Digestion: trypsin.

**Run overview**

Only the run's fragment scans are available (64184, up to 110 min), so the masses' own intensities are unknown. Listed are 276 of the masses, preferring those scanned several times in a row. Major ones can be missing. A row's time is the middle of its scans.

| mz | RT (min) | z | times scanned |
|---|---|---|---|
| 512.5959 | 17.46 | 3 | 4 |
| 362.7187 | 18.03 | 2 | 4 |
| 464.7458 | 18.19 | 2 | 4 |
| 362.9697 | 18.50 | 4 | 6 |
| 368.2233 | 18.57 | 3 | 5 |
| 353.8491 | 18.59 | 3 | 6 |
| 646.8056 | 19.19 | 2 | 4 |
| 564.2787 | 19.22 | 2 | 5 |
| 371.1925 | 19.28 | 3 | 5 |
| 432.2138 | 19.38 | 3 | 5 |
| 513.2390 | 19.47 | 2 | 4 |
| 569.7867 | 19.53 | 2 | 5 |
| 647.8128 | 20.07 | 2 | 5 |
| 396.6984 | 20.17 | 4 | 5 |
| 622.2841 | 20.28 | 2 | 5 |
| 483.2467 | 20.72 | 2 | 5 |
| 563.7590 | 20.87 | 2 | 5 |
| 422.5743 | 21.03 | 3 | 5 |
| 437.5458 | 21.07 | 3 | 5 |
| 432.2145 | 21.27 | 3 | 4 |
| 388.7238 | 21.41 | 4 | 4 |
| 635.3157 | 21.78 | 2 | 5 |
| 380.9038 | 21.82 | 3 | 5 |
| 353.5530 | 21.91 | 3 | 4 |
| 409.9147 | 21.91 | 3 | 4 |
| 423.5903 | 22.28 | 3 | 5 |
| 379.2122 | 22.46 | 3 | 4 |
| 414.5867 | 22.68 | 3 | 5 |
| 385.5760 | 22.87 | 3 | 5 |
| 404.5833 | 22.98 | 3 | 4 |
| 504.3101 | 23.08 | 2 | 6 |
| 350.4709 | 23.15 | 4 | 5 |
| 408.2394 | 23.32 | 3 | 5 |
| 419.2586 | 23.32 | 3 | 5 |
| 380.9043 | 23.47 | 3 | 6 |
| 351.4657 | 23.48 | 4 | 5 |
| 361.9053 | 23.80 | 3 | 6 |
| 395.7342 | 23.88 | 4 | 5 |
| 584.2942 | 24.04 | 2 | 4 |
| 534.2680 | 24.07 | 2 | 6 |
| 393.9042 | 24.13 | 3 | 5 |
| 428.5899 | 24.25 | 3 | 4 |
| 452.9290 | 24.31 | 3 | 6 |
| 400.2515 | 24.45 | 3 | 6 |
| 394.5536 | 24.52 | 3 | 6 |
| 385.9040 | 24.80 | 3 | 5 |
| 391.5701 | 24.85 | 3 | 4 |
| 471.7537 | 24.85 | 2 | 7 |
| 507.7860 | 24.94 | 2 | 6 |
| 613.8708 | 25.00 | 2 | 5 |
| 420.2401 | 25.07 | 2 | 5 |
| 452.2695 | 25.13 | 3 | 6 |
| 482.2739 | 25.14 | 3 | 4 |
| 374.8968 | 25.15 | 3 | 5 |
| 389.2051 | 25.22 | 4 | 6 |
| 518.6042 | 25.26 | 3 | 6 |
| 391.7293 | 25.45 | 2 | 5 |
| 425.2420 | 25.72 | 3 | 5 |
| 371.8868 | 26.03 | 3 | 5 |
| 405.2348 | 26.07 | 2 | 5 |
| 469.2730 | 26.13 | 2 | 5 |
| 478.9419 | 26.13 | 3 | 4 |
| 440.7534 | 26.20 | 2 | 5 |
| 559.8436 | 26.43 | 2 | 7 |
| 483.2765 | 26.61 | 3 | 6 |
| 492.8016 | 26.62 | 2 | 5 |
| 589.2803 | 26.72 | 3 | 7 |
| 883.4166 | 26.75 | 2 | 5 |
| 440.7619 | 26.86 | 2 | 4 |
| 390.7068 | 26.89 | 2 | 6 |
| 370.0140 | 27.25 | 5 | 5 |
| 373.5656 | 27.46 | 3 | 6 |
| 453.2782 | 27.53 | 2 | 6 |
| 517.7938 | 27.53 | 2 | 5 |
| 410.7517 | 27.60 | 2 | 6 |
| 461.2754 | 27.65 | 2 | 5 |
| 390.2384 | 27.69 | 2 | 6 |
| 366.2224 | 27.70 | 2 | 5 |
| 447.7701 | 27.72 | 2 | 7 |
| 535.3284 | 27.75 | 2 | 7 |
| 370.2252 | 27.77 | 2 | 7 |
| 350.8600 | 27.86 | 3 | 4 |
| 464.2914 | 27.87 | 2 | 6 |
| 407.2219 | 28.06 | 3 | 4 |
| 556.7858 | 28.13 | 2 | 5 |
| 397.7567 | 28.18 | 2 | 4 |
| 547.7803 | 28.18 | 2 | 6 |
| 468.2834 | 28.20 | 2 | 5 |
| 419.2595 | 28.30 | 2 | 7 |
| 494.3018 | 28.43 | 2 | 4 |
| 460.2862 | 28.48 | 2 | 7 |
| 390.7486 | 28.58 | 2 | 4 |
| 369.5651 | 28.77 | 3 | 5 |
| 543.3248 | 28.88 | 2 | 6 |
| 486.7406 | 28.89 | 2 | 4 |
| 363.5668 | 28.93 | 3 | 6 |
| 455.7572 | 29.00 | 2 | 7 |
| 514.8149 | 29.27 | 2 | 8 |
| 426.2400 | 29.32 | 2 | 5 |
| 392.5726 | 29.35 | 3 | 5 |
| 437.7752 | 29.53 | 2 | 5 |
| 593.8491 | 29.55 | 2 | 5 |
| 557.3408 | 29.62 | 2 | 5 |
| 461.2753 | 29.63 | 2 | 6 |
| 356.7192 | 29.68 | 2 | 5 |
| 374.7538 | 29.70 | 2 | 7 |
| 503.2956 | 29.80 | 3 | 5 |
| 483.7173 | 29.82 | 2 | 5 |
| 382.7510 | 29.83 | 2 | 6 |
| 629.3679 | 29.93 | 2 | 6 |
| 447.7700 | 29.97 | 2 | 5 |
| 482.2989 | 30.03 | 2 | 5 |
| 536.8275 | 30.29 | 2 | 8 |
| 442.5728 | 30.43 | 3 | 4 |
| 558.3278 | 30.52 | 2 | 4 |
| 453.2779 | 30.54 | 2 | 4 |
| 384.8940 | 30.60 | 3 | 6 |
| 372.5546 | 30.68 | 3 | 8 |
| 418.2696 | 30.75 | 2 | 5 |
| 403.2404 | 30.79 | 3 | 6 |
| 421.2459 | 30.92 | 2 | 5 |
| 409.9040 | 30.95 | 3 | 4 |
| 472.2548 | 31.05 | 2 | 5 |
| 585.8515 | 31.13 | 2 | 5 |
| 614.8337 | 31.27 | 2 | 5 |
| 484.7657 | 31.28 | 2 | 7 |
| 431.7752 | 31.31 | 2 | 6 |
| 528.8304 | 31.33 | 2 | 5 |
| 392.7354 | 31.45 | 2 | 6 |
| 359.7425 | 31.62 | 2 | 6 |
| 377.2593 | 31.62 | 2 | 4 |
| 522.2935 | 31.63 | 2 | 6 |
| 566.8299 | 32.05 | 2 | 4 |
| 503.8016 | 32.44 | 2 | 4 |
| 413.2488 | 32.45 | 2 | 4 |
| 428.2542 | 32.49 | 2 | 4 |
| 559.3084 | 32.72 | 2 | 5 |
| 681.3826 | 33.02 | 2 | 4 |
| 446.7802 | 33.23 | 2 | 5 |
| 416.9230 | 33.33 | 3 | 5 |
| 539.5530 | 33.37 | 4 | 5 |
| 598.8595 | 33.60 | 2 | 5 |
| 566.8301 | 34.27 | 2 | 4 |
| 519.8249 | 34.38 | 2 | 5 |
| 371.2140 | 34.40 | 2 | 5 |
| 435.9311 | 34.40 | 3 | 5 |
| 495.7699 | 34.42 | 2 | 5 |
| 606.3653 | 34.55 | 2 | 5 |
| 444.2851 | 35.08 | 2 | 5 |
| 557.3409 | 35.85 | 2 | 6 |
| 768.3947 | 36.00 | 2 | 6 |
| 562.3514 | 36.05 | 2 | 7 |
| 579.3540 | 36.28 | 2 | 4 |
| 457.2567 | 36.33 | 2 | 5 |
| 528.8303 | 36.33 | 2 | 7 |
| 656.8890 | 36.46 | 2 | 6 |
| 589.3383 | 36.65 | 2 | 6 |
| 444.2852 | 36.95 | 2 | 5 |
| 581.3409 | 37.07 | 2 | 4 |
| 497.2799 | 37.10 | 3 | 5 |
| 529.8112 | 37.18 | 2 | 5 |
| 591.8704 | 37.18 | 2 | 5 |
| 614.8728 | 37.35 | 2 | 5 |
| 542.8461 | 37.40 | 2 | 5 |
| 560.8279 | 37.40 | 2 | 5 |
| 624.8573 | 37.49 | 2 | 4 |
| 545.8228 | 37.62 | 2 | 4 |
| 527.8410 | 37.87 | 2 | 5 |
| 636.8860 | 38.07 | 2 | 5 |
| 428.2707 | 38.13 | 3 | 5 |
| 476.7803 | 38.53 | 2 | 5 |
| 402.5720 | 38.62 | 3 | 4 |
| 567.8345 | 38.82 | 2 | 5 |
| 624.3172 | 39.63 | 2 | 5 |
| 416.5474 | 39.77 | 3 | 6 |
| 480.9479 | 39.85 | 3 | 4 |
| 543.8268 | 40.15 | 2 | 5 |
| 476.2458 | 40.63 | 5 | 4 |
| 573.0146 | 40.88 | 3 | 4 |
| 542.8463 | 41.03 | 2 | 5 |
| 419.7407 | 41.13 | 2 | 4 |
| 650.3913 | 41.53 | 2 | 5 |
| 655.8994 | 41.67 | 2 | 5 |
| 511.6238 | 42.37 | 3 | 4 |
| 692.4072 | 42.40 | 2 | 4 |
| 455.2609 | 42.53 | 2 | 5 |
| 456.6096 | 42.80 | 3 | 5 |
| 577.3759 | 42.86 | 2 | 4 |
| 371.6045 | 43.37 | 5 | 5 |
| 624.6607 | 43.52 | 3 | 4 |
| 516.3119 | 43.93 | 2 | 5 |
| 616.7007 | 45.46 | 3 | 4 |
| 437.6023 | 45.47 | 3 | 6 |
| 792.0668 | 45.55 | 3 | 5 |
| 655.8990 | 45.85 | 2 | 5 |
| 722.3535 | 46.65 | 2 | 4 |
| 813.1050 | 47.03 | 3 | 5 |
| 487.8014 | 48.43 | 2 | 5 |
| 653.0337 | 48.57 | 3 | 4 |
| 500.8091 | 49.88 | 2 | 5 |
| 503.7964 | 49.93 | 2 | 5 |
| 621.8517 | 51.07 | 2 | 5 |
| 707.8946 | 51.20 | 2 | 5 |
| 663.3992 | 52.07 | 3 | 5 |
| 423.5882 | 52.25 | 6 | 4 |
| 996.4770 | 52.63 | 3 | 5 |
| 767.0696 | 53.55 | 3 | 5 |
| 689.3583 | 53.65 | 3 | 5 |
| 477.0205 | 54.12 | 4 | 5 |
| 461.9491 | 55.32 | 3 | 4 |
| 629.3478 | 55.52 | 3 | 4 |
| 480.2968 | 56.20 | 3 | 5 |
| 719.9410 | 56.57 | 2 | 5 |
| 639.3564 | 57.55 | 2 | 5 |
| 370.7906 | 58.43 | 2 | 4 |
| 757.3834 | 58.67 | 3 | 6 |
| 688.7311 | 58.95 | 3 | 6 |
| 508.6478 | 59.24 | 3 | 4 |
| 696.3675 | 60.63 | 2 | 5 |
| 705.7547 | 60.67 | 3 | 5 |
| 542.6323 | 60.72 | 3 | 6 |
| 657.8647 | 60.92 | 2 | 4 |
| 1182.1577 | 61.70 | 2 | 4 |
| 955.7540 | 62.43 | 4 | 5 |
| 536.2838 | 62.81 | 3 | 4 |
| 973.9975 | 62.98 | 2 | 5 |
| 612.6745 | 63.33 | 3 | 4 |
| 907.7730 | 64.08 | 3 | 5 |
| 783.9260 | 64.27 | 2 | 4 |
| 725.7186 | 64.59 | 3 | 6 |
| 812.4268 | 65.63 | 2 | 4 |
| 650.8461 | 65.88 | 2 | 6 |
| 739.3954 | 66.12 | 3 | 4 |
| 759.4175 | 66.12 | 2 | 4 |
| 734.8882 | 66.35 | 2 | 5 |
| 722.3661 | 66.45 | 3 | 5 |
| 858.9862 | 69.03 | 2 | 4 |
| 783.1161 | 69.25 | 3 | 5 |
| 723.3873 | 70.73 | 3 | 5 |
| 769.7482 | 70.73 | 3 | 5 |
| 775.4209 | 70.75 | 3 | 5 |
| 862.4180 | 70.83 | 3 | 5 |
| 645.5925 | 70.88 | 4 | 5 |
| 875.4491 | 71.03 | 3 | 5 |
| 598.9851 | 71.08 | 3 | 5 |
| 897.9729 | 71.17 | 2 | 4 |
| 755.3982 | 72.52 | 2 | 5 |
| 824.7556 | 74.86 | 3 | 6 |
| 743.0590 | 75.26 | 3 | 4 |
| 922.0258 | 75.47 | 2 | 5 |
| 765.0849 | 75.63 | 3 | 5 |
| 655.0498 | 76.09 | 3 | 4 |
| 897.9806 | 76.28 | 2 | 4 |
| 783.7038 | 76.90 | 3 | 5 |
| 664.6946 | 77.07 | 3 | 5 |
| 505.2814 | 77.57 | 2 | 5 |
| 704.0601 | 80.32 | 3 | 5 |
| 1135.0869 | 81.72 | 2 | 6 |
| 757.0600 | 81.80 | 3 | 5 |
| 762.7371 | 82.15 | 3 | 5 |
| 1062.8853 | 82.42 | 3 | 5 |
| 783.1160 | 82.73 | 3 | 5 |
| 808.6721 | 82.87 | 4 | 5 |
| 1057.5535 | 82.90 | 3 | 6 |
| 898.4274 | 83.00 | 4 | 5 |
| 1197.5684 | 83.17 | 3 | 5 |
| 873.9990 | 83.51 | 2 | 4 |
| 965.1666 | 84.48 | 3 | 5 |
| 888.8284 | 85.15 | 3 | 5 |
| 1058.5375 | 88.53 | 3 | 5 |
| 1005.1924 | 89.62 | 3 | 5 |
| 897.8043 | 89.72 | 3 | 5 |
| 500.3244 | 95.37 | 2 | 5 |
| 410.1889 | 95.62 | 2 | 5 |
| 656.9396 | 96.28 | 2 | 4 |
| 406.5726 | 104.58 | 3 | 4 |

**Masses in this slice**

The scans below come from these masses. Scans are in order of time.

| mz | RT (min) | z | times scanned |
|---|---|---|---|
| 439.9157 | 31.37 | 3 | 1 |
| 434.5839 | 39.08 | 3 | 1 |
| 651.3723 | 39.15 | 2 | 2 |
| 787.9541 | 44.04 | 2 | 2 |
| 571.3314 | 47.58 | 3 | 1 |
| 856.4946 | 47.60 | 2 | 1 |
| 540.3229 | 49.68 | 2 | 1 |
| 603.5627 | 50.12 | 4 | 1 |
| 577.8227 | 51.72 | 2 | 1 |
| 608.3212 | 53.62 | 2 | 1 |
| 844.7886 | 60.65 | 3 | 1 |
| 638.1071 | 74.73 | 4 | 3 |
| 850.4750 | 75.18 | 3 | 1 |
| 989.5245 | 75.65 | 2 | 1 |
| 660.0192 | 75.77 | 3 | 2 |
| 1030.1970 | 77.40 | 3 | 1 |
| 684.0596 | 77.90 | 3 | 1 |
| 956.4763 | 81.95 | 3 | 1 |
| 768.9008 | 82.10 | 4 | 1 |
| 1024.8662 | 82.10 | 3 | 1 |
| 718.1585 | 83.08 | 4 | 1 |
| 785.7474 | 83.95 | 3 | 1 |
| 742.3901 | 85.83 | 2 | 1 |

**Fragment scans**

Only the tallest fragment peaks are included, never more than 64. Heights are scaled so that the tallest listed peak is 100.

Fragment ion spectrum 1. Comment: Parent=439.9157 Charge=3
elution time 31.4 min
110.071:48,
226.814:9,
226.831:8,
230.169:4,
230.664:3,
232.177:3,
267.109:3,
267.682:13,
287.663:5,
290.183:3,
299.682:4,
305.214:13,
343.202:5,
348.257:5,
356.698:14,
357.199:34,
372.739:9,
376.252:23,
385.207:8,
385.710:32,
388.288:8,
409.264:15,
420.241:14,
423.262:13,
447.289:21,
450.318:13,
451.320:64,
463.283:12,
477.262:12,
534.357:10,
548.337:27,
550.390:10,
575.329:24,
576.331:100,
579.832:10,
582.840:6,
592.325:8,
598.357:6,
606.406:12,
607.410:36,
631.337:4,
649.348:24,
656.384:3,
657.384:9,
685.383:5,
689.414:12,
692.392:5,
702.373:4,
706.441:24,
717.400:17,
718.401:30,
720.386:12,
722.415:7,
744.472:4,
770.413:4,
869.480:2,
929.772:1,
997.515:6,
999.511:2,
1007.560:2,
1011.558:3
Peptide: [TMTpro]-ASEGAM[Oxidation]K[TMTpro], 99%
Peak identities: y1 at 451.320; y2 at 598.357; y2²⁺ at 299.682; b1 at 376.252; b2 at 463.283; b3 at 592.325; b4 at 649.348; b5 at 720.386; y2-CH4SO at 534.357; y2-CH4SO²⁺ at 267.682; b4-H2O at 631.337; b5-H2O at 702.373; a1 at 348.257; a5 at 692.392; intact tag at 305.214
Likely also present: [TMTpro]-AAEHGVK[TMTpro], charge 3, m/z 440.60; its peaks: b2 at 447.289; y2 at 550.390; b3 at 576.331; y3 at 607.410; y4 at 744.472; b5 at 770.413; b6 at 869.480

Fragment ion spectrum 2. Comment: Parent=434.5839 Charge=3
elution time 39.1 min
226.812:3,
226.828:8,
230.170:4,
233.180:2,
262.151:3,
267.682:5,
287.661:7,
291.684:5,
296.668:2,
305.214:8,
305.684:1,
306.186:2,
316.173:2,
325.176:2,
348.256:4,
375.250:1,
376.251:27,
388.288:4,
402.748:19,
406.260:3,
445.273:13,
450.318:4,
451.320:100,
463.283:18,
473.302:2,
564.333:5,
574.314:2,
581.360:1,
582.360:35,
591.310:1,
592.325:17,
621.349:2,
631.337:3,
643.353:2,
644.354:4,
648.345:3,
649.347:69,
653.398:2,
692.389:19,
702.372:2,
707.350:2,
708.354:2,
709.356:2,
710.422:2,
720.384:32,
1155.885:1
Against scan 1, this peptide measures about 16.00 Da lighter. Shared peaks include that scan's b1, b2, b3, b4, b5 and y1. Moved by the same mass, divided by the ion's charge: that scan's y2 to 582.360, y2²⁺ to 291.684.
Peptide: [TMTpro]-ASEGAMK[TMTpro], 99%
Peak identities: y1 at 451.320; y2 at 582.360; y2²⁺ at 291.684; y3 at 653.398; y4 at 710.422; b1 at 376.251; b2 at 463.283; b3 at 592.325; b4 at 649.347; b5 at 720.384; b2-H2O at 445.273; b3-H2O at 574.314; b4-H2O at 631.337; b5-H2O at 702.372; a1 at 348.256; a3 at 564.333; a4 at 621.349; a5 at 692.389; intact tag at 305.214

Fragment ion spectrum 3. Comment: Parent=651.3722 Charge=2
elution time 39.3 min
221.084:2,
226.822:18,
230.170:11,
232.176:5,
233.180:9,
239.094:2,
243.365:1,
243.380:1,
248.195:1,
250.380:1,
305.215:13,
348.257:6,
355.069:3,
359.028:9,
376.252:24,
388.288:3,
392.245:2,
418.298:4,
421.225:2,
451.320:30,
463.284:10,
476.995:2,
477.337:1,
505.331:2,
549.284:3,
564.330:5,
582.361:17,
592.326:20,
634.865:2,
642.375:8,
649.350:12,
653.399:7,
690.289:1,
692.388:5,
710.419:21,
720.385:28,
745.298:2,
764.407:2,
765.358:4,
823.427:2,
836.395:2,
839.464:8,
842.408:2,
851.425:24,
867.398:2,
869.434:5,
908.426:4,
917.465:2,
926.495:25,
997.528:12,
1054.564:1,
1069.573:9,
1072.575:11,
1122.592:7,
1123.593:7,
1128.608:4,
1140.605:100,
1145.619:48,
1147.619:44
Same neutral mass as scan 2, at another charge and at about the same time. Recurring here: scan 2's b2, b3, b4, b5, y1, y2, y3 and y4.
Peptide: [TMTpro]-ASEGAMK[TMTpro], 99%
Peak identities: y1 at 451.320; y2 at 582.361; y3 at 653.399; y4 at 710.419; y5 at 839.464; y6 at 926.495; b1 at 376.252; b2 at 463.284; b3 at 592.326; b4 at 649.350; b5 at 720.385; b6 at 851.425; a1 at 348.257; a3 at 564.330; a5 at 692.388; a6 at 823.427; intact tag at 305.215

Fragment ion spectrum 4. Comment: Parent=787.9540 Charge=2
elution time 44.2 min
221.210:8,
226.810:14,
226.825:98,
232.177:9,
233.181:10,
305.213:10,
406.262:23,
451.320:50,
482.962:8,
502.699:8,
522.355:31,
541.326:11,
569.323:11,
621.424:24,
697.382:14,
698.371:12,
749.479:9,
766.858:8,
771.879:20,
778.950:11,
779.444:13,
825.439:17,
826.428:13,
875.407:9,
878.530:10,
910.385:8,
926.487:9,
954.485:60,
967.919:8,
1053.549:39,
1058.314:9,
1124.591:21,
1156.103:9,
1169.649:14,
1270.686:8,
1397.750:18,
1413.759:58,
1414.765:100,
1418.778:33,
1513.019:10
Peptide: [TMTpro]-TYQQ[Deamidated]QVAK[TMTpro], 90%; [TMTpro]-TYQQQ[Deamidated]VAK[TMTpro], 5%
Peak identities for the leading candidate: y1 at 451.320; y2 at 522.355; y3 at 621.424; y4 at 749.479; y5 at 878.530; y7 at 1169.649; b1 at 406.262; b2 at 569.323; b3 at 697.382; b4 at 826.428; b5 at 954.485; b6 at 1053.549; b7 at 1124.591; a2 at 541.326; a5 at 926.487; precursor-H2O²⁺ at 778.950; precursor-NH3²⁺ at 779.444; intact tag at 305.213

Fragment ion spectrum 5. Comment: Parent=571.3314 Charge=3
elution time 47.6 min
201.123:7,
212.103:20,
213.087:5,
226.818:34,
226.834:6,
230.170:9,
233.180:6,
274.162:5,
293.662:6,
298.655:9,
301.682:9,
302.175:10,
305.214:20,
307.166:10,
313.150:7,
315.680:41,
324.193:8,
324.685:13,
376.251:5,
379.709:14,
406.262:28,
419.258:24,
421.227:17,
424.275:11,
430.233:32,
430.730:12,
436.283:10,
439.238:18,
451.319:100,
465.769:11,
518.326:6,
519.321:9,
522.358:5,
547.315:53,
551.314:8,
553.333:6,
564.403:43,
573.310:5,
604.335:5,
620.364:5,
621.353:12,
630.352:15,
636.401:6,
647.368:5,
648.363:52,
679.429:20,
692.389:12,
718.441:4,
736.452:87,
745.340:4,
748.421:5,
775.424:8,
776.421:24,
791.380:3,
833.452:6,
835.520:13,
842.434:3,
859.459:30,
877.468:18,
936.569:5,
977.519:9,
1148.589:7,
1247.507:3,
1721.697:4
Peptide: [TMTpro]-NQTQTVGDIK[TMTpro], 99%
Peak identities: y1 at 451.319; y2 at 564.403; y3 at 679.429; y4 at 736.452; y5 at 835.520; y6 at 936.569; y9²⁺ at 647.368; b1 at 419.258; b2 at 547.315; b3 at 648.363; b4 at 776.421; b5 at 877.468; b8 at 1148.589; y4-H2O at 718.441; b3-H2O at 630.352; b5-H2O at 859.459; a2 at 519.321; a3 at 620.364; internal TV at 201.123; intact tag at 305.214

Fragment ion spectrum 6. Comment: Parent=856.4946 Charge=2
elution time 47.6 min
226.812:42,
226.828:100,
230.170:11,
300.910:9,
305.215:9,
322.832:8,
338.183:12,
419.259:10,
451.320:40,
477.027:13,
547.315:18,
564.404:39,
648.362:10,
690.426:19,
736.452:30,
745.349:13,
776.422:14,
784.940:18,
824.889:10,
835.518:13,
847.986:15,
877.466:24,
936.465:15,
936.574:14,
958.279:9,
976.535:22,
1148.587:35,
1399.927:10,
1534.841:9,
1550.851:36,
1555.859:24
The same neutral mass as scan 5, in a different charge state and at about the same time. The peaks in common include scan 5's b4, b5, b8, y1, y2, y4, y5 and y6.
Peptide: [TMTpro]-NQTQTVGDIK[TMTpro], 99%
Peak identities: y1 at 451.320; y2 at 564.404; y4 at 736.452; y5 at 835.518; y6 at 936.574; b1 at 419.259; b2 at 547.315; b3 at 648.362; b4 at 776.422; b5 at 877.466; b6 at 976.535; b8 at 1148.587; precursor-NH3²⁺ at 847.986; intact tag at 305.215

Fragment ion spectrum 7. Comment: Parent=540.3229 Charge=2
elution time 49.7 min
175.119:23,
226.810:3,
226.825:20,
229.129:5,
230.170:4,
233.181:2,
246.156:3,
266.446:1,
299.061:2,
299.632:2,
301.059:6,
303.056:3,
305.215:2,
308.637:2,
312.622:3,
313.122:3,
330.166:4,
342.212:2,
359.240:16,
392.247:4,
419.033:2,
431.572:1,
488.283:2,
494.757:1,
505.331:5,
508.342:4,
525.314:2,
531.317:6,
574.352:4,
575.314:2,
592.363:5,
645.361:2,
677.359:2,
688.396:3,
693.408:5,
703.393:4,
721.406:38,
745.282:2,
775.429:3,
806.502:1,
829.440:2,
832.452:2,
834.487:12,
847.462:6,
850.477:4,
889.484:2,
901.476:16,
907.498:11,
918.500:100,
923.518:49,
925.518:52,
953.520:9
Peptide: [TMTpro]-SLSEIAR, 45%; [TMTpro]-SLSELAR, 45%
Peak identities for the leading candidate: y1 at 175.119; y2 at 246.156; y3 at 359.240; y4 at 488.283; y5 at 575.314; y6 at 688.396; b1 at 392.247; b2 at 505.331; b3 at 592.363; b4 at 721.406; b5 at 834.487; y2-NH3 at 229.129; y3-NH3 at 342.212; b3-H2O at 574.352; b4-H2O at 703.393; a4 at 693.408; precursor-H2O²⁺ at 531.317; internal LSE at 330.166; intact tag at 305.215

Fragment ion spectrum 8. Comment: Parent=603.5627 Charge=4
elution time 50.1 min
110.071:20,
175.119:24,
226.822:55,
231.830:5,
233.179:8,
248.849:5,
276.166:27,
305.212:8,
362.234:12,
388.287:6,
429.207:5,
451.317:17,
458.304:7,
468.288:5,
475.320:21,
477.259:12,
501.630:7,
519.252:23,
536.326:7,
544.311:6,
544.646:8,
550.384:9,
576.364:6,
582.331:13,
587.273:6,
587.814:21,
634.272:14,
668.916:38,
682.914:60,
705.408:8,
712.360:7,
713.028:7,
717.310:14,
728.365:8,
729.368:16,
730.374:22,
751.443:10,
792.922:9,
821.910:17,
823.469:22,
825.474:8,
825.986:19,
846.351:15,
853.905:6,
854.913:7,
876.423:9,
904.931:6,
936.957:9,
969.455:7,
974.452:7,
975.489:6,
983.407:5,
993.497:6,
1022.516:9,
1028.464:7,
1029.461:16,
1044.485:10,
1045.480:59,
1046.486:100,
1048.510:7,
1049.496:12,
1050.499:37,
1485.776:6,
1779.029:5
Peptide: [TMTpro]-GLETPLRPPVHEM[Oxidation]DNETR, 98%
Peak identities: y1 at 175.119; y2 at 276.166; y4 at 519.252; y5 at 634.272; b1 at 362.234; b2 at 475.320; b4 at 705.408; b7²⁺ at 536.326; b10²⁺ at 682.914; b11²⁺ at 751.443; b12³⁺ at 544.311; y6-CH4SO at 717.310; y7-CH4SO at 846.351; a3 at 576.364; internal TPLR at 468.288; H immonium at 110.071; intact tag at 305.212; b12³⁺ M+1 at 544.646

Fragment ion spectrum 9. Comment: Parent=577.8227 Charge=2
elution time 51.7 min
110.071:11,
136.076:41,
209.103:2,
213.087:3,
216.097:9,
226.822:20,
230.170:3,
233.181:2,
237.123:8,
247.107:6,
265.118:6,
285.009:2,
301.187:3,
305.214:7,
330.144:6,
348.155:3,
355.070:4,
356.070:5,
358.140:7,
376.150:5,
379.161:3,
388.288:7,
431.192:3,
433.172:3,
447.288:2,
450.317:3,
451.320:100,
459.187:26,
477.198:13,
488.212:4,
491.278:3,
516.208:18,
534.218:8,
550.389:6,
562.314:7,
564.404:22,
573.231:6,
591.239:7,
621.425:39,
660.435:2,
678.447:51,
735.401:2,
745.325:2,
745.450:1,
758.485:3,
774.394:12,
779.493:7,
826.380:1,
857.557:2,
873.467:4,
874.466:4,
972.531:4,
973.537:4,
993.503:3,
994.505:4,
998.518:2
Peptide: unknown

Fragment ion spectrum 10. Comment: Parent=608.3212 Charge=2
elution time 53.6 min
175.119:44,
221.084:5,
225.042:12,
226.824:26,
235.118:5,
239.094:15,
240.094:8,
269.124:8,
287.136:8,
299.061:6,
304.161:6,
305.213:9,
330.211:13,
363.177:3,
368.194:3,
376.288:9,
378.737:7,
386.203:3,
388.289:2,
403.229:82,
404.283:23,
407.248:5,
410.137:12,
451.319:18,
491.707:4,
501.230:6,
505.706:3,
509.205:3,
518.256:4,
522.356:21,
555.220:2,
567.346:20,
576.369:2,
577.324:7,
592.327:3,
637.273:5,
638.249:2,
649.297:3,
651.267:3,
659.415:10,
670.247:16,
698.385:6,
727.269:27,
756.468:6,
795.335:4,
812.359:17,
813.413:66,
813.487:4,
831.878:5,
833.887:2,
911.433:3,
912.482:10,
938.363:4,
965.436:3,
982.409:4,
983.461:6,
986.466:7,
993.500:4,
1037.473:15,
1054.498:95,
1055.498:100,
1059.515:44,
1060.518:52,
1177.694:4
Peptide: [TMTpro]-VYMDVER, 99%
Peak identities: y1 at 175.119; y2 at 304.161; y3 at 403.229; y4 at 518.256; y5 at 649.297; y6 at 812.359; b1 at 404.283; b2 at 567.346; b3 at 698.385; b4 at 813.413; b5 at 912.482; y2-NH3 at 287.136; y3-NH3 at 386.203; y4-NH3 at 501.230; y6-NH3 at 795.335; a1 at 376.288; internal YMD at 410.137; internal YMDV at 509.205; intact tag at 305.213

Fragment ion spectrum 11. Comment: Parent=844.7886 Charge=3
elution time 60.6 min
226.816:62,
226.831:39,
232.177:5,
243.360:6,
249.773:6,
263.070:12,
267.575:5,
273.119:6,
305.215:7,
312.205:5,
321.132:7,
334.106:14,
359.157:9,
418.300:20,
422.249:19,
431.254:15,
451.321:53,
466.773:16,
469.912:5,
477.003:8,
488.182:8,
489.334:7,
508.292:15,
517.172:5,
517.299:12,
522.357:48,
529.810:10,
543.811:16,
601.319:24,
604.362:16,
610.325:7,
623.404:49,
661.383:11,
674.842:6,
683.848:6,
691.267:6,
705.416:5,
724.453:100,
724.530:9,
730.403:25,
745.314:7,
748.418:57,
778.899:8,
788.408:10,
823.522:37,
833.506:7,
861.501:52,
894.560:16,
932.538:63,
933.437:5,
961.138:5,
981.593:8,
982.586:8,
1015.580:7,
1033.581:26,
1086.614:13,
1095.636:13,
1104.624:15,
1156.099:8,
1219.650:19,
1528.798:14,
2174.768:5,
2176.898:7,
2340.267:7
Peptide: [TMTpro]-IADGSIATADM[Oxidation]ANSAVTTAK[TMTpro], 99%
Peak identities: y1 at 451.321; y2 at 522.357; y3 at 623.404; y3²⁺ at 312.205; y4 at 724.453; y5 at 823.522; y6 at 894.560; y7 at 981.593; y8 at 1095.636; b1 at 418.300; b2 at 489.334; b3 at 604.362; b4 at 661.383; b5 at 748.418; b6 at 861.501; b7 at 932.538; b8 at 1033.581; b9 at 1104.624; b10 at 1219.650; b5-H2O at 730.403; b8-H2O at 1015.580; b9-H2O at 1086.614; a6 at 833.506; internal DM[Oxidation] at 263.070; internal ANS at 273.119; internal ADM[Oxidation] at 334.106; internal ATAD at 359.157; intact tag at 305.215

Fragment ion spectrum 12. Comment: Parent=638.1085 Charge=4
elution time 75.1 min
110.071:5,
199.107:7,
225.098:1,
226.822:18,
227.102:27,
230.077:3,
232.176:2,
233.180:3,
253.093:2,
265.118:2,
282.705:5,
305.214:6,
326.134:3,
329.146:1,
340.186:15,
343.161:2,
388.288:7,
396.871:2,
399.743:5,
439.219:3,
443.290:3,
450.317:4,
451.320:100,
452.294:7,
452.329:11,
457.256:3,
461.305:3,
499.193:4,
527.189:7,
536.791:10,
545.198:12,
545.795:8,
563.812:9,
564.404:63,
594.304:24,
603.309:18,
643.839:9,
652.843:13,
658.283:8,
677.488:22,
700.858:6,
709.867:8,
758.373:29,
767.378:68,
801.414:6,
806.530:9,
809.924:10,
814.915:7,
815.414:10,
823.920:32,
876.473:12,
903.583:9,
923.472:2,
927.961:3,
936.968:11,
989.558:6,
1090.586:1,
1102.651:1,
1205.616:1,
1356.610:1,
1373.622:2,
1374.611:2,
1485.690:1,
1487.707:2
Peptide: EYDHIK[TMTpro]DVNDLPELLK[TMTpro], 99%
Peak identities: y1 at 451.320; y2 at 564.404; y2²⁺ at 282.705; y3 at 677.488; y4 at 806.530; y5 at 903.583; y5²⁺ at 452.294; b4 at 545.198; b5 at 658.283; b6 at 1090.586; b6²⁺ at 545.795; b7 at 1205.616; b7²⁺ at 603.309; b8²⁺ at 652.843; b9²⁺ at 709.867; b10²⁺ at 767.378; b11²⁺ at 823.920; b13²⁺ at 936.968; y5-H2O²⁺ at 443.290; b4-H2O at 527.189; b6-H2O²⁺ at 536.791; b7-H2O²⁺ at 594.304; b8-H2O²⁺ at 643.839; b9-H2O²⁺ at 700.858; b10-H2O²⁺ at 758.373; b11-H2O²⁺ at 814.915; b11-NH3²⁺ at 815.414; b13-H2O²⁺ at 927.961; a2 at 265.118; internal PE-CO at 199.107; internal DH-CO at 225.098; internal PE at 227.102; internal ND at 230.077; internal DH at 253.093; internal DVN at 329.146; internal LPE at 340.186; internal NDL at 343.161; H immonium at 110.071; intact tag at 305.214

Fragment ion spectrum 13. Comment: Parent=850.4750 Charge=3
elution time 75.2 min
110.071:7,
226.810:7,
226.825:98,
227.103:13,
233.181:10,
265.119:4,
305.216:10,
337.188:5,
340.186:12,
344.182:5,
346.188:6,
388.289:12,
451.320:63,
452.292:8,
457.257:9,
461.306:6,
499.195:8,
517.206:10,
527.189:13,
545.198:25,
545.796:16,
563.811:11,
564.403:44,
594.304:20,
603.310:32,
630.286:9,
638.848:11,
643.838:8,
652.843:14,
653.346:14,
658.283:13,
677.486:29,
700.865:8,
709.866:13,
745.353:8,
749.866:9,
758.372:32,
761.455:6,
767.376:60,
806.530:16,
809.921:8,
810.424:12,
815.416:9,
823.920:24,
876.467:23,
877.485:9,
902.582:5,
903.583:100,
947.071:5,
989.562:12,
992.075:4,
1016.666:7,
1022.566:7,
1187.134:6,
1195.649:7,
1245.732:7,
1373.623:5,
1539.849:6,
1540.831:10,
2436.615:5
The same neutral mass as scan 12, at another charge and at about the same time. Shared peaks include scan 12's b10²⁺, b11²⁺, y1, y2, y3, y4, y5 and y5²⁺.
Peptide: EYDHIK[TMTpro]DVNDLPELLK[TMTpro], 99%
Peak identities: y1 at 451.320; y2 at 564.403; y3 at 677.486; y4 at 806.530; y5 at 903.583; y5²⁺ at 452.292; y6 at 1016.666; y8 at 1245.732; b4 at 545.198; b5 at 658.283; b6²⁺ at 545.796; b7²⁺ at 603.310; b8²⁺ at 652.843; b9²⁺ at 709.866; b10²⁺ at 767.376; b11²⁺ at 823.920; b4-H2O at 527.189; b7-H2O²⁺ at 594.304; b8-H2O²⁺ at 643.838; b9-H2O²⁺ at 700.865; b10-H2O²⁺ at 758.372; a2 at 265.119; a4 at 517.206; a5 at 630.286; internal PE at 227.103; internal LPE at 340.186; H immonium at 110.071; intact tag at 305.216; b8²⁺ M+1 at 653.346

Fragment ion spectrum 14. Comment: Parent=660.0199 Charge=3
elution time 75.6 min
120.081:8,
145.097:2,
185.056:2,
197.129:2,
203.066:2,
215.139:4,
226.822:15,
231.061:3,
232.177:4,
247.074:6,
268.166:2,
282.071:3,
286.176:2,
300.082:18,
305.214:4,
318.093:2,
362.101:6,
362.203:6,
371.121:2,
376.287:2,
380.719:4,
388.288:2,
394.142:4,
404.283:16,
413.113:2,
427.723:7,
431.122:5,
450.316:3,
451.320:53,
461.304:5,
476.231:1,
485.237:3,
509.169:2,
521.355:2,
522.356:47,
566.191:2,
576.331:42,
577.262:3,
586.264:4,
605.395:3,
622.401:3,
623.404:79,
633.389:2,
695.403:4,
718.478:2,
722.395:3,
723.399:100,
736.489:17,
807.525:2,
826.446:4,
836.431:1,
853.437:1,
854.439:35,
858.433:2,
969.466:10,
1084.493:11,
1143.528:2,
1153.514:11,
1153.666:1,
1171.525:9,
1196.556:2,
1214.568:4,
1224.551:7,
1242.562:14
Peptide: [TMTpro]-VGN[Deamidated]FMDDSAITAK[TMTpro], 99%
Peak identities: y1 at 451.320; y2 at 522.356; y3 at 623.404; y4 at 736.489; y5 at 807.525; b1 at 404.283; b2 at 461.304; b3 at 576.331; b4 at 723.399; b5 at 854.439; b6 at 969.466; b7 at 1084.493; b8 at 1171.525; b9 at 1242.562; y3-H2O at 605.395; y4-H2O at 718.478; b5-H2O at 836.431; b8-H2O at 1153.514; b9-H2O at 1224.551; a1 at 376.287; a4 at 695.403; a5 at 826.446; a8 at 1143.528; a9 at 1214.568; internal DS-H2O at 185.056; internal IT-H2O at 197.129; internal DS at 203.066; internal IT at 215.139; internal DD at 231.061; internal MD at 247.074; internal AIT-H2O at 268.166; internal AIT at 286.176; internal DDS-H2O at 300.082; internal DDS at 318.093; internal MDD at 362.101; internal N[Deamidated]FM at 394.142; internal N[Deamidated]FMD at 509.169; F immonium at 120.081; intact tag at 305.214

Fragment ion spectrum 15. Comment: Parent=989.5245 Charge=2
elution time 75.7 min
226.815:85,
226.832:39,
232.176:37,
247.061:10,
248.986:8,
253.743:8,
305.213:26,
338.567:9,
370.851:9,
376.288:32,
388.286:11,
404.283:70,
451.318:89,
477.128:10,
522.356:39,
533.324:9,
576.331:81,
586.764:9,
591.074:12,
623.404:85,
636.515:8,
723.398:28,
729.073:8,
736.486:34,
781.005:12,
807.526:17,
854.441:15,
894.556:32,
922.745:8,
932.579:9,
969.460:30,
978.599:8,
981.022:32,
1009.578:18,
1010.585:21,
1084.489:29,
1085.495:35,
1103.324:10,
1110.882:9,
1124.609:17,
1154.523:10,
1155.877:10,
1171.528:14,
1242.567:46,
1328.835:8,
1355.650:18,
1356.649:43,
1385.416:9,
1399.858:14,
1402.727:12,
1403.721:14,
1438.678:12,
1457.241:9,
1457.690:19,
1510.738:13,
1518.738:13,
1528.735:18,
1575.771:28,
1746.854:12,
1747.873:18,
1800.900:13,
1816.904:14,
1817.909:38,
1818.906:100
The same neutral mass as scan 14, in a different charge state and at about the same time. The peaks in common include scan 14's b7, b8, b9, y1, y2, y3, y4 and y5.
Peptide: [TMTpro]-VGN[Deamidated]FMDDSAITAK[TMTpro], 98%
Peak identities: y1 at 451.318; y2 at 522.356; y3 at 623.404; y4 at 736.486; y5 at 807.526; y6 at 894.556; y7 at 1009.578; y8 at 1124.609; y10 at 1402.727; b1 at 404.283; b3 at 576.331; b4 at 723.398; b5 at 854.441; b6 at 969.460; b7 at 1084.489; b8 at 1171.528; b9 at 1242.567; b10 at 1355.650; b11-H2O at 1438.678; a1 at 376.288; precursor-NH3²⁺ at 981.022; intact tag at 305.213; y7 M+1 at 1010.585; b7 M+1 at 1085.495; y10 M+1 at 1403.721

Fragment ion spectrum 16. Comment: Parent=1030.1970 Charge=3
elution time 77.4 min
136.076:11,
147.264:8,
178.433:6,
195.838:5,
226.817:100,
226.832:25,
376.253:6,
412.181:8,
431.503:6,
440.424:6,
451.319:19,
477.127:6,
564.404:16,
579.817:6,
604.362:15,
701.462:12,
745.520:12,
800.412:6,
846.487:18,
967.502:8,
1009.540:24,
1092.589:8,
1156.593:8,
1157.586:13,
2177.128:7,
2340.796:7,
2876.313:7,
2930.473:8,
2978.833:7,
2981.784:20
Peptide: [TMTpro]-ALDIEYM[Oxidation]PAQDYSGLDGVEHIK[TMTpro], 90%
Peak identities: y1 at 451.319; y2 at 564.404; y3 at 701.462; b1 at 376.253; b3 at 604.362; b5 at 846.487; b7 at 1156.593; b7-CH4SO at 1092.589; internal PAQD at 412.181; Y immonium at 136.076

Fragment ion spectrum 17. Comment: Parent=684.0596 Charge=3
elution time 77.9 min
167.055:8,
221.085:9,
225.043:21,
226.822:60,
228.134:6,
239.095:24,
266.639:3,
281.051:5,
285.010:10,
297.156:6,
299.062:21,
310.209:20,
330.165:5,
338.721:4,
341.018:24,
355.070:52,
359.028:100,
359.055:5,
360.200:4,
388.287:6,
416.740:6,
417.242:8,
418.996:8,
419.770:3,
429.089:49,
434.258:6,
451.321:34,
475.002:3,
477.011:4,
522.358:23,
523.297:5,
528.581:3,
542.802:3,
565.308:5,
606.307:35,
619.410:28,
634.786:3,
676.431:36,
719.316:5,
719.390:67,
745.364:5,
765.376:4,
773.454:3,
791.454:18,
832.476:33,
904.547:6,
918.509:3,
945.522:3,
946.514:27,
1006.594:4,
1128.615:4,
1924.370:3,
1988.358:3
Peptide: [TMTpro]-EGDLLNVTLDGPAK[TMTpro], 99%
Peak identities: y1 at 451.321; y2 at 522.358; y3 at 619.410; y3²⁺ at 310.209; y4 at 676.431; y4²⁺ at 338.721; y5 at 791.454; y6 at 904.547; b1 at 434.258; b3 at 606.307; b4 at 719.390; b5 at 832.476; b6 at 946.514; y5-H2O at 773.454; b8-H2O at 1128.615; internal LN at 228.134; internal TLD at 330.165

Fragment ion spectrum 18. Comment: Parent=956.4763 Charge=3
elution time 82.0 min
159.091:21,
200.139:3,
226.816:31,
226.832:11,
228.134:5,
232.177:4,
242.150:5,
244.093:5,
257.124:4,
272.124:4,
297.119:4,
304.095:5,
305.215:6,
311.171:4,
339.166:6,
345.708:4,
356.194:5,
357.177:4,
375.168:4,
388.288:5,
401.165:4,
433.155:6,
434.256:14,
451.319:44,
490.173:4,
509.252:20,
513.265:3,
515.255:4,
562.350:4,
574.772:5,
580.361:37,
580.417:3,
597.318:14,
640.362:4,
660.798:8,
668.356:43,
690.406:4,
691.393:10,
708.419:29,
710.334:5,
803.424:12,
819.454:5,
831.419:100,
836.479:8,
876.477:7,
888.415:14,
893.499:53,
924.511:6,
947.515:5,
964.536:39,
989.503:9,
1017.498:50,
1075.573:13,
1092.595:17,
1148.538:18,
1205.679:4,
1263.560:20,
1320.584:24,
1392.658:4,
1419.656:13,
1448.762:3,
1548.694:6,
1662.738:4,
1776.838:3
Peptide: [TMTpro]-EYAYWMDGVENLQAGQQEK[TMTpro], 99%
Peak identities: y1 at 451.319; y2 at 580.361; y3 at 708.419; y4 at 836.479; y5 at 893.499; y6 at 964.536; y7 at 1092.595; y8 at 1205.679; y10 at 1448.762; b1 at 434.256; b2 at 597.318; b3 at 668.356; b4 at 831.419; b5 at 1017.498; b6 at 1148.538; b7 at 1263.560; b8 at 1320.584; b9 at 1419.656; b10 at 1548.694; b11 at 1662.738; y2-H2O at 562.350; y3-H2O at 690.406; y3-NH3 at 691.393; y3-H2O²⁺ at 345.708; y4-NH3 at 819.454; y5-NH3 at 876.477; y6-NH3 at 947.515; y7-NH3 at 1075.573; a3 at 640.362; a4 at 803.424; a5 at 989.503; internal NL-CO at 200.139; internal NL at 228.134; internal LQ at 242.150; internal EN at 244.093; internal QQ at 257.124; internal DGV at 272.124; internal MDG at 304.095; internal ENL-H2O at 339.166; internal NLQ at 356.194; internal ENL at 357.177; internal DGVE at 401.165; internal WMD at 433.155; internal WMDG at 490.173; W immonium at 159.091; intact tag at 305.215

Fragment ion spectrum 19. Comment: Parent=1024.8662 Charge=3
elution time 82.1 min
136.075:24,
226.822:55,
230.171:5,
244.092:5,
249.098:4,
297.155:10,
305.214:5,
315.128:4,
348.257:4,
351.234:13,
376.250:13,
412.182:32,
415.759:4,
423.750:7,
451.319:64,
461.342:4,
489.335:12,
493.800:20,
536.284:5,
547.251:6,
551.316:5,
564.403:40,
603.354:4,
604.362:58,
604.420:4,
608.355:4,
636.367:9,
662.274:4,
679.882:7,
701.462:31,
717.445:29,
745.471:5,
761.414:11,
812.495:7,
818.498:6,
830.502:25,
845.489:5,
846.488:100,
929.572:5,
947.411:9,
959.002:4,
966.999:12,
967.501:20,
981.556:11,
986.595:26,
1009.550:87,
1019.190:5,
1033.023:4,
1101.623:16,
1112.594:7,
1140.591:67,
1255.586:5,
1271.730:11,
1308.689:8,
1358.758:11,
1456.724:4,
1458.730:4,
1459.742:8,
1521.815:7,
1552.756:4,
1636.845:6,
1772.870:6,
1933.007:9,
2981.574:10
Against scan 16, this peptide measures about 15.99 Da lighter. Recurring here: that scan's b1, b3, b5, y1, y2 and y3. Shifted by that mass: that scan's b7 to 1140.591.
Peptide: [TMTpro]-ALDIEYMPAQDYSGLDGVEHIK[TMTpro], 99%
Peak identities: y1 at 451.319; y2 at 564.403; y3 at 701.462; y3²⁺ at 351.234; y4 at 830.502; y4²⁺ at 415.759; y5 at 929.572; y6 at 986.595; y6²⁺ at 493.800; y7 at 1101.623; y7²⁺ at 551.316; y9 at 1271.730; y9²⁺ at 636.367; y10 at 1358.758; y10²⁺ at 679.882; y11 at 1521.815; y11²⁺ at 761.414; y12 at 1636.845; y15 at 1933.007; y15²⁺ at 966.999; b1 at 376.250; b2 at 489.335; b3 at 604.362; b4 at 717.445; b5 at 846.488; b6 at 1009.550; b7 at 1140.591; b9 at 1308.689; y4-H2O at 812.495; a1 at 348.257; a2 at 461.342; a5 at 818.498; a6 at 981.556; a7 at 1112.594; precursor-NH3³⁺ at 1019.190; internal QD at 244.092; internal PAQ at 297.155; internal AQD at 315.128; internal PAQD at 412.182; internal PAQDYS at 662.274; Y immonium at 136.075; intact tag at 305.214; y15²⁺ M+1 at 967.501

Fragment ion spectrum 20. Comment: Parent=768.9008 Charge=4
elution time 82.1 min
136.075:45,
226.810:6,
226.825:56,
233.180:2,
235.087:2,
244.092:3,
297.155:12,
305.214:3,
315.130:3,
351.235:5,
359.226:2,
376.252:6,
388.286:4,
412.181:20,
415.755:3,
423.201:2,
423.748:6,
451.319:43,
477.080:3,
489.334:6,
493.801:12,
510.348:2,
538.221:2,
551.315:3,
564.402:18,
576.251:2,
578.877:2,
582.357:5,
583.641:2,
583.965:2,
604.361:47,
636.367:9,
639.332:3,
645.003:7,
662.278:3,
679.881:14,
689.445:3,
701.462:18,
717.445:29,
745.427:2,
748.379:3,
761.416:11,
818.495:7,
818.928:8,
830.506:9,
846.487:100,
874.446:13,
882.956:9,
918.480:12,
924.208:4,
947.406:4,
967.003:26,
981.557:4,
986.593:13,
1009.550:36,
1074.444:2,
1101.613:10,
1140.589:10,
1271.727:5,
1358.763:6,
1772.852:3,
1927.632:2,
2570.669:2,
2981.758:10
Same neutral mass as scan 19, in a different charge state and at about the same time. Recurring here: scan 19's y7, y7²⁺, y9, y9²⁺, y10, y10²⁺, y11²⁺ and y15²⁺.
Peptide: [TMTpro]-ALDIEYMPAQDYSGLDGVEHIK[TMTpro], 99%
Peak identities: y1 at 451.319; y2 at 564.402; y3 at 701.462; y3²⁺ at 351.235; y4 at 830.506; y4²⁺ at 415.755; y6 at 986.593; y6²⁺ at 493.801; y7 at 1101.613; y7²⁺ at 551.315; y9 at 1271.727; y9²⁺ at 636.367; y10 at 1358.763; y10²⁺ at 679.881; y11²⁺ at 761.416; y12²⁺ at 818.928; y13²⁺ at 882.956; y14²⁺ at 918.480; y15²⁺ at 967.003; y15³⁺ at 645.003; b1 at 376.252; b2 at 489.334; b3 at 604.361; b4 at 717.445; b5 at 846.487; b6 at 1009.550; b7 at 1140.589; y13-NH3²⁺ at 874.446; a5 at 818.495; a6 at 981.557; internal QD at 244.092; internal PAQ at 297.155; internal AQD at 315.130; internal PAQD at 412.181; internal GVEH at 423.201; internal PAQDYS at 662.278; Y immonium at 136.075; intact tag at 305.214

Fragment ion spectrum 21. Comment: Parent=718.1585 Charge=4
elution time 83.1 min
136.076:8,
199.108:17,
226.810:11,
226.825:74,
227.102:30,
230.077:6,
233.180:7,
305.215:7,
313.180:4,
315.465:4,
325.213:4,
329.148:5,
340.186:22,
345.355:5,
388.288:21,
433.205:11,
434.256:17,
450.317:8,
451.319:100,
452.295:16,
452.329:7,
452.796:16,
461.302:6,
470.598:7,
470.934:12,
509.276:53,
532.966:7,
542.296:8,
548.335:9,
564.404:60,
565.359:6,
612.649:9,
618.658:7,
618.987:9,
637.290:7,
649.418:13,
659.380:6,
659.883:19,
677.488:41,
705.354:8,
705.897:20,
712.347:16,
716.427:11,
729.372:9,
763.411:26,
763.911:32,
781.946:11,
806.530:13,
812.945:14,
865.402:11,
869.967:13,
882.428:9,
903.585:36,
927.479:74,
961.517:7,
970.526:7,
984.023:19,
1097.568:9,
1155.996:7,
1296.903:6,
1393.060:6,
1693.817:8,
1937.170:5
Relative to scan 12, the neutral mass is about 320.20 Da heavier. Shared peaks include scan 12's y1, y2, y3, y4, y5 and y5²⁺. Shifted by that mass, divided by the ion's charge: scan 12's b4 to 865.402, b6²⁺ to 705.897, b7²⁺ to 763.411, b8²⁺ to 812.945, b9²⁺ to 869.967.
Peptide: [TMTpro]-EYDH[Oxidation]IK[TMTpro]DVNDLPELLK[TMTpro], 90%
Peak identities: y1 at 451.319; y2 at 564.404; y3 at 677.488; y4 at 806.530; y5 at 903.585; y5²⁺ at 452.295; b1 at 434.256; b3 at 712.347; b4 at 865.402; b4²⁺ at 433.205; b6²⁺ at 705.897; b6³⁺ at 470.934; b7²⁺ at 763.411; b7³⁺ at 509.276; b8²⁺ at 812.945; b8³⁺ at 542.296; b9²⁺ at 869.967; b10²⁺ at 927.479; b10³⁺ at 618.658; b11²⁺ at 984.023; internal PE-CO at 199.108; internal PE at 227.102; internal ND at 230.077; internal DVN at 329.148; internal LPE at 340.186; internal K[TMTpro]D at 548.335; Y immonium at 136.076; intact tag at 305.215; y5²⁺ M+1 at 452.796; b10³⁺ M+1 at 618.987; b7²⁺ M+1 at 763.911

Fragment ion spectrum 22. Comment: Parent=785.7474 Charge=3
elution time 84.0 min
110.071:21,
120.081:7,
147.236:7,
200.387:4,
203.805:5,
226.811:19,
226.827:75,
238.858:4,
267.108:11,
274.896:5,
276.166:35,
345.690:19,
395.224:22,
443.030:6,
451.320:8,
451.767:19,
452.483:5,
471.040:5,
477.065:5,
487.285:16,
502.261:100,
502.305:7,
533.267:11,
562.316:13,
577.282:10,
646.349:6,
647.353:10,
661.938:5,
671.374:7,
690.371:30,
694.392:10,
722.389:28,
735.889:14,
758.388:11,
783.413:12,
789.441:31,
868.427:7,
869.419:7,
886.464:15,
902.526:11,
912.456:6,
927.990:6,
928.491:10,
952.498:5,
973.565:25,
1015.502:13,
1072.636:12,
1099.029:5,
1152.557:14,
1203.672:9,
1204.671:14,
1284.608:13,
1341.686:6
Peptide: [TMTpro]-EQQVIAVMHEVGLDPETR, 99%
Peak identities: y2 at 276.166; y4 at 502.261; y8 at 886.464; y9 at 1015.502; y10 at 1152.557; b2 at 562.316; b3 at 690.371; b4 at 789.441; b5 at 902.526; b6 at 973.565; b7 at 1072.636; b8 at 1203.672; y17-H2O²⁺ at 952.498; internal HE at 267.108; H immonium at 110.071; b8 M+1 at 1204.671
Likely also present: [TMTpro]-MLDM[Oxidation]GFAQDIEHIAGETR, charge 3, m/z 785.39; its peaks: y5 at 533.267; y6 at 646.349; y7 at 783.413; b5 at 868.427; y8 at 912.456

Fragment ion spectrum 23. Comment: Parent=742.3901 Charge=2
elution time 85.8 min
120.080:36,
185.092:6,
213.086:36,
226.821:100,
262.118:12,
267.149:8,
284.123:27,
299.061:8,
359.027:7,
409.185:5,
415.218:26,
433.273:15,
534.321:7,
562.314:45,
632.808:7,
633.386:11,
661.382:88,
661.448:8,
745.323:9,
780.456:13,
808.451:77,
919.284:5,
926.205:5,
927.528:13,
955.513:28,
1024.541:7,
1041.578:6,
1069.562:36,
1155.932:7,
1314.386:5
Peptide: [TMTpro]-QEVFFNPDAL, 99%
Peak identities: y4 at 415.218; b1 at 433.273; b2 at 562.314; b3 at 661.382; b4 at 808.451; b5 at 955.513; b6 at 1069.562; a2 at 534.321; a3 at 633.386; a4 at 780.456; a5 at 927.528; internal PD-CO at 185.092; internal PD at 213.086; internal FN at 262.118; internal PDA at 284.123; internal FFN at 409.185; F immonium at 120.080

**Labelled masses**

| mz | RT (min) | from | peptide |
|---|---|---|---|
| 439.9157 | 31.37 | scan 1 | [TMTpro]-ASEGAM[Oxidation]K[TMTpro] |
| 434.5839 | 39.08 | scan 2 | [TMTpro]-ASEGAMK[TMTpro] |
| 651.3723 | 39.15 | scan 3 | [TMTpro]-ASEGAMK[TMTpro] |
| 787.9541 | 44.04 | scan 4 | [TMTpro]-TYQQ[Deamidated]QVAK[TMTpro] (site uncertain) |
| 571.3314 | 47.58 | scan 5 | [TMTpro]-NQTQTVGDIK[TMTpro] |
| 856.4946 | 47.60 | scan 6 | [TMTpro]-NQTQTVGDIK[TMTpro] |
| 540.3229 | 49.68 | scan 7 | [TMTpro]-SLSEIAR (I or L uncertain) |
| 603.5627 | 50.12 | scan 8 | [TMTpro]-GLETPLRPPVHEM[Oxidation]DNETR |
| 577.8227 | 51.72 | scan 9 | unassigned |
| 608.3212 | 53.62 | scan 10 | [TMTpro]-VYMDVER |
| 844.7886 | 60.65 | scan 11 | [TMTpro]-IADGSIATADM[Oxidation]ANSAVTTAK[TMTpro] |
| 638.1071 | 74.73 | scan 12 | EYDHIK[TMTpro]DVNDLPELLK[TMTpro] |
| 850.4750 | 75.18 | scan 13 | EYDHIK[TMTpro]DVNDLPELLK[TMTpro] |
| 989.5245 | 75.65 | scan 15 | [TMTpro]-VGN[Deamidated]FMDDSAITAK[TMTpro] |
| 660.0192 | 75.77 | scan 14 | [TMTpro]-VGN[Deamidated]FMDDSAITAK[TMTpro] |
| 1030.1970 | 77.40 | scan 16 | [TMTpro]-ALDIEYM[Oxidation]PAQDYSGLDGVEHIK[TMTpro] |
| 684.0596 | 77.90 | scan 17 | [TMTpro]-EGDLLNVTLDGPAK[TMTpro] |
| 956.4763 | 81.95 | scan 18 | [TMTpro]-EYAYWMDGVENLQAGQQEK[TMTpro] |
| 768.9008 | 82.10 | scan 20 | [TMTpro]-ALDIEYMPAQDYSGLDGVEHIK[TMTpro] |
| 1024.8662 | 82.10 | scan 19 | [TMTpro]-ALDIEYMPAQDYSGLDGVEHIK[TMTpro] |
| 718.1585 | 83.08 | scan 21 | [TMTpro]-EYDH[Oxidation]IK[TMTpro]DVNDLPELLK[TMTpro] |
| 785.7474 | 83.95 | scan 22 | [TMTpro]-EQQVIAVMHEVGLDPETR |
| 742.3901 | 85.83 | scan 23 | [TMTpro]-QEVFFNPDAL |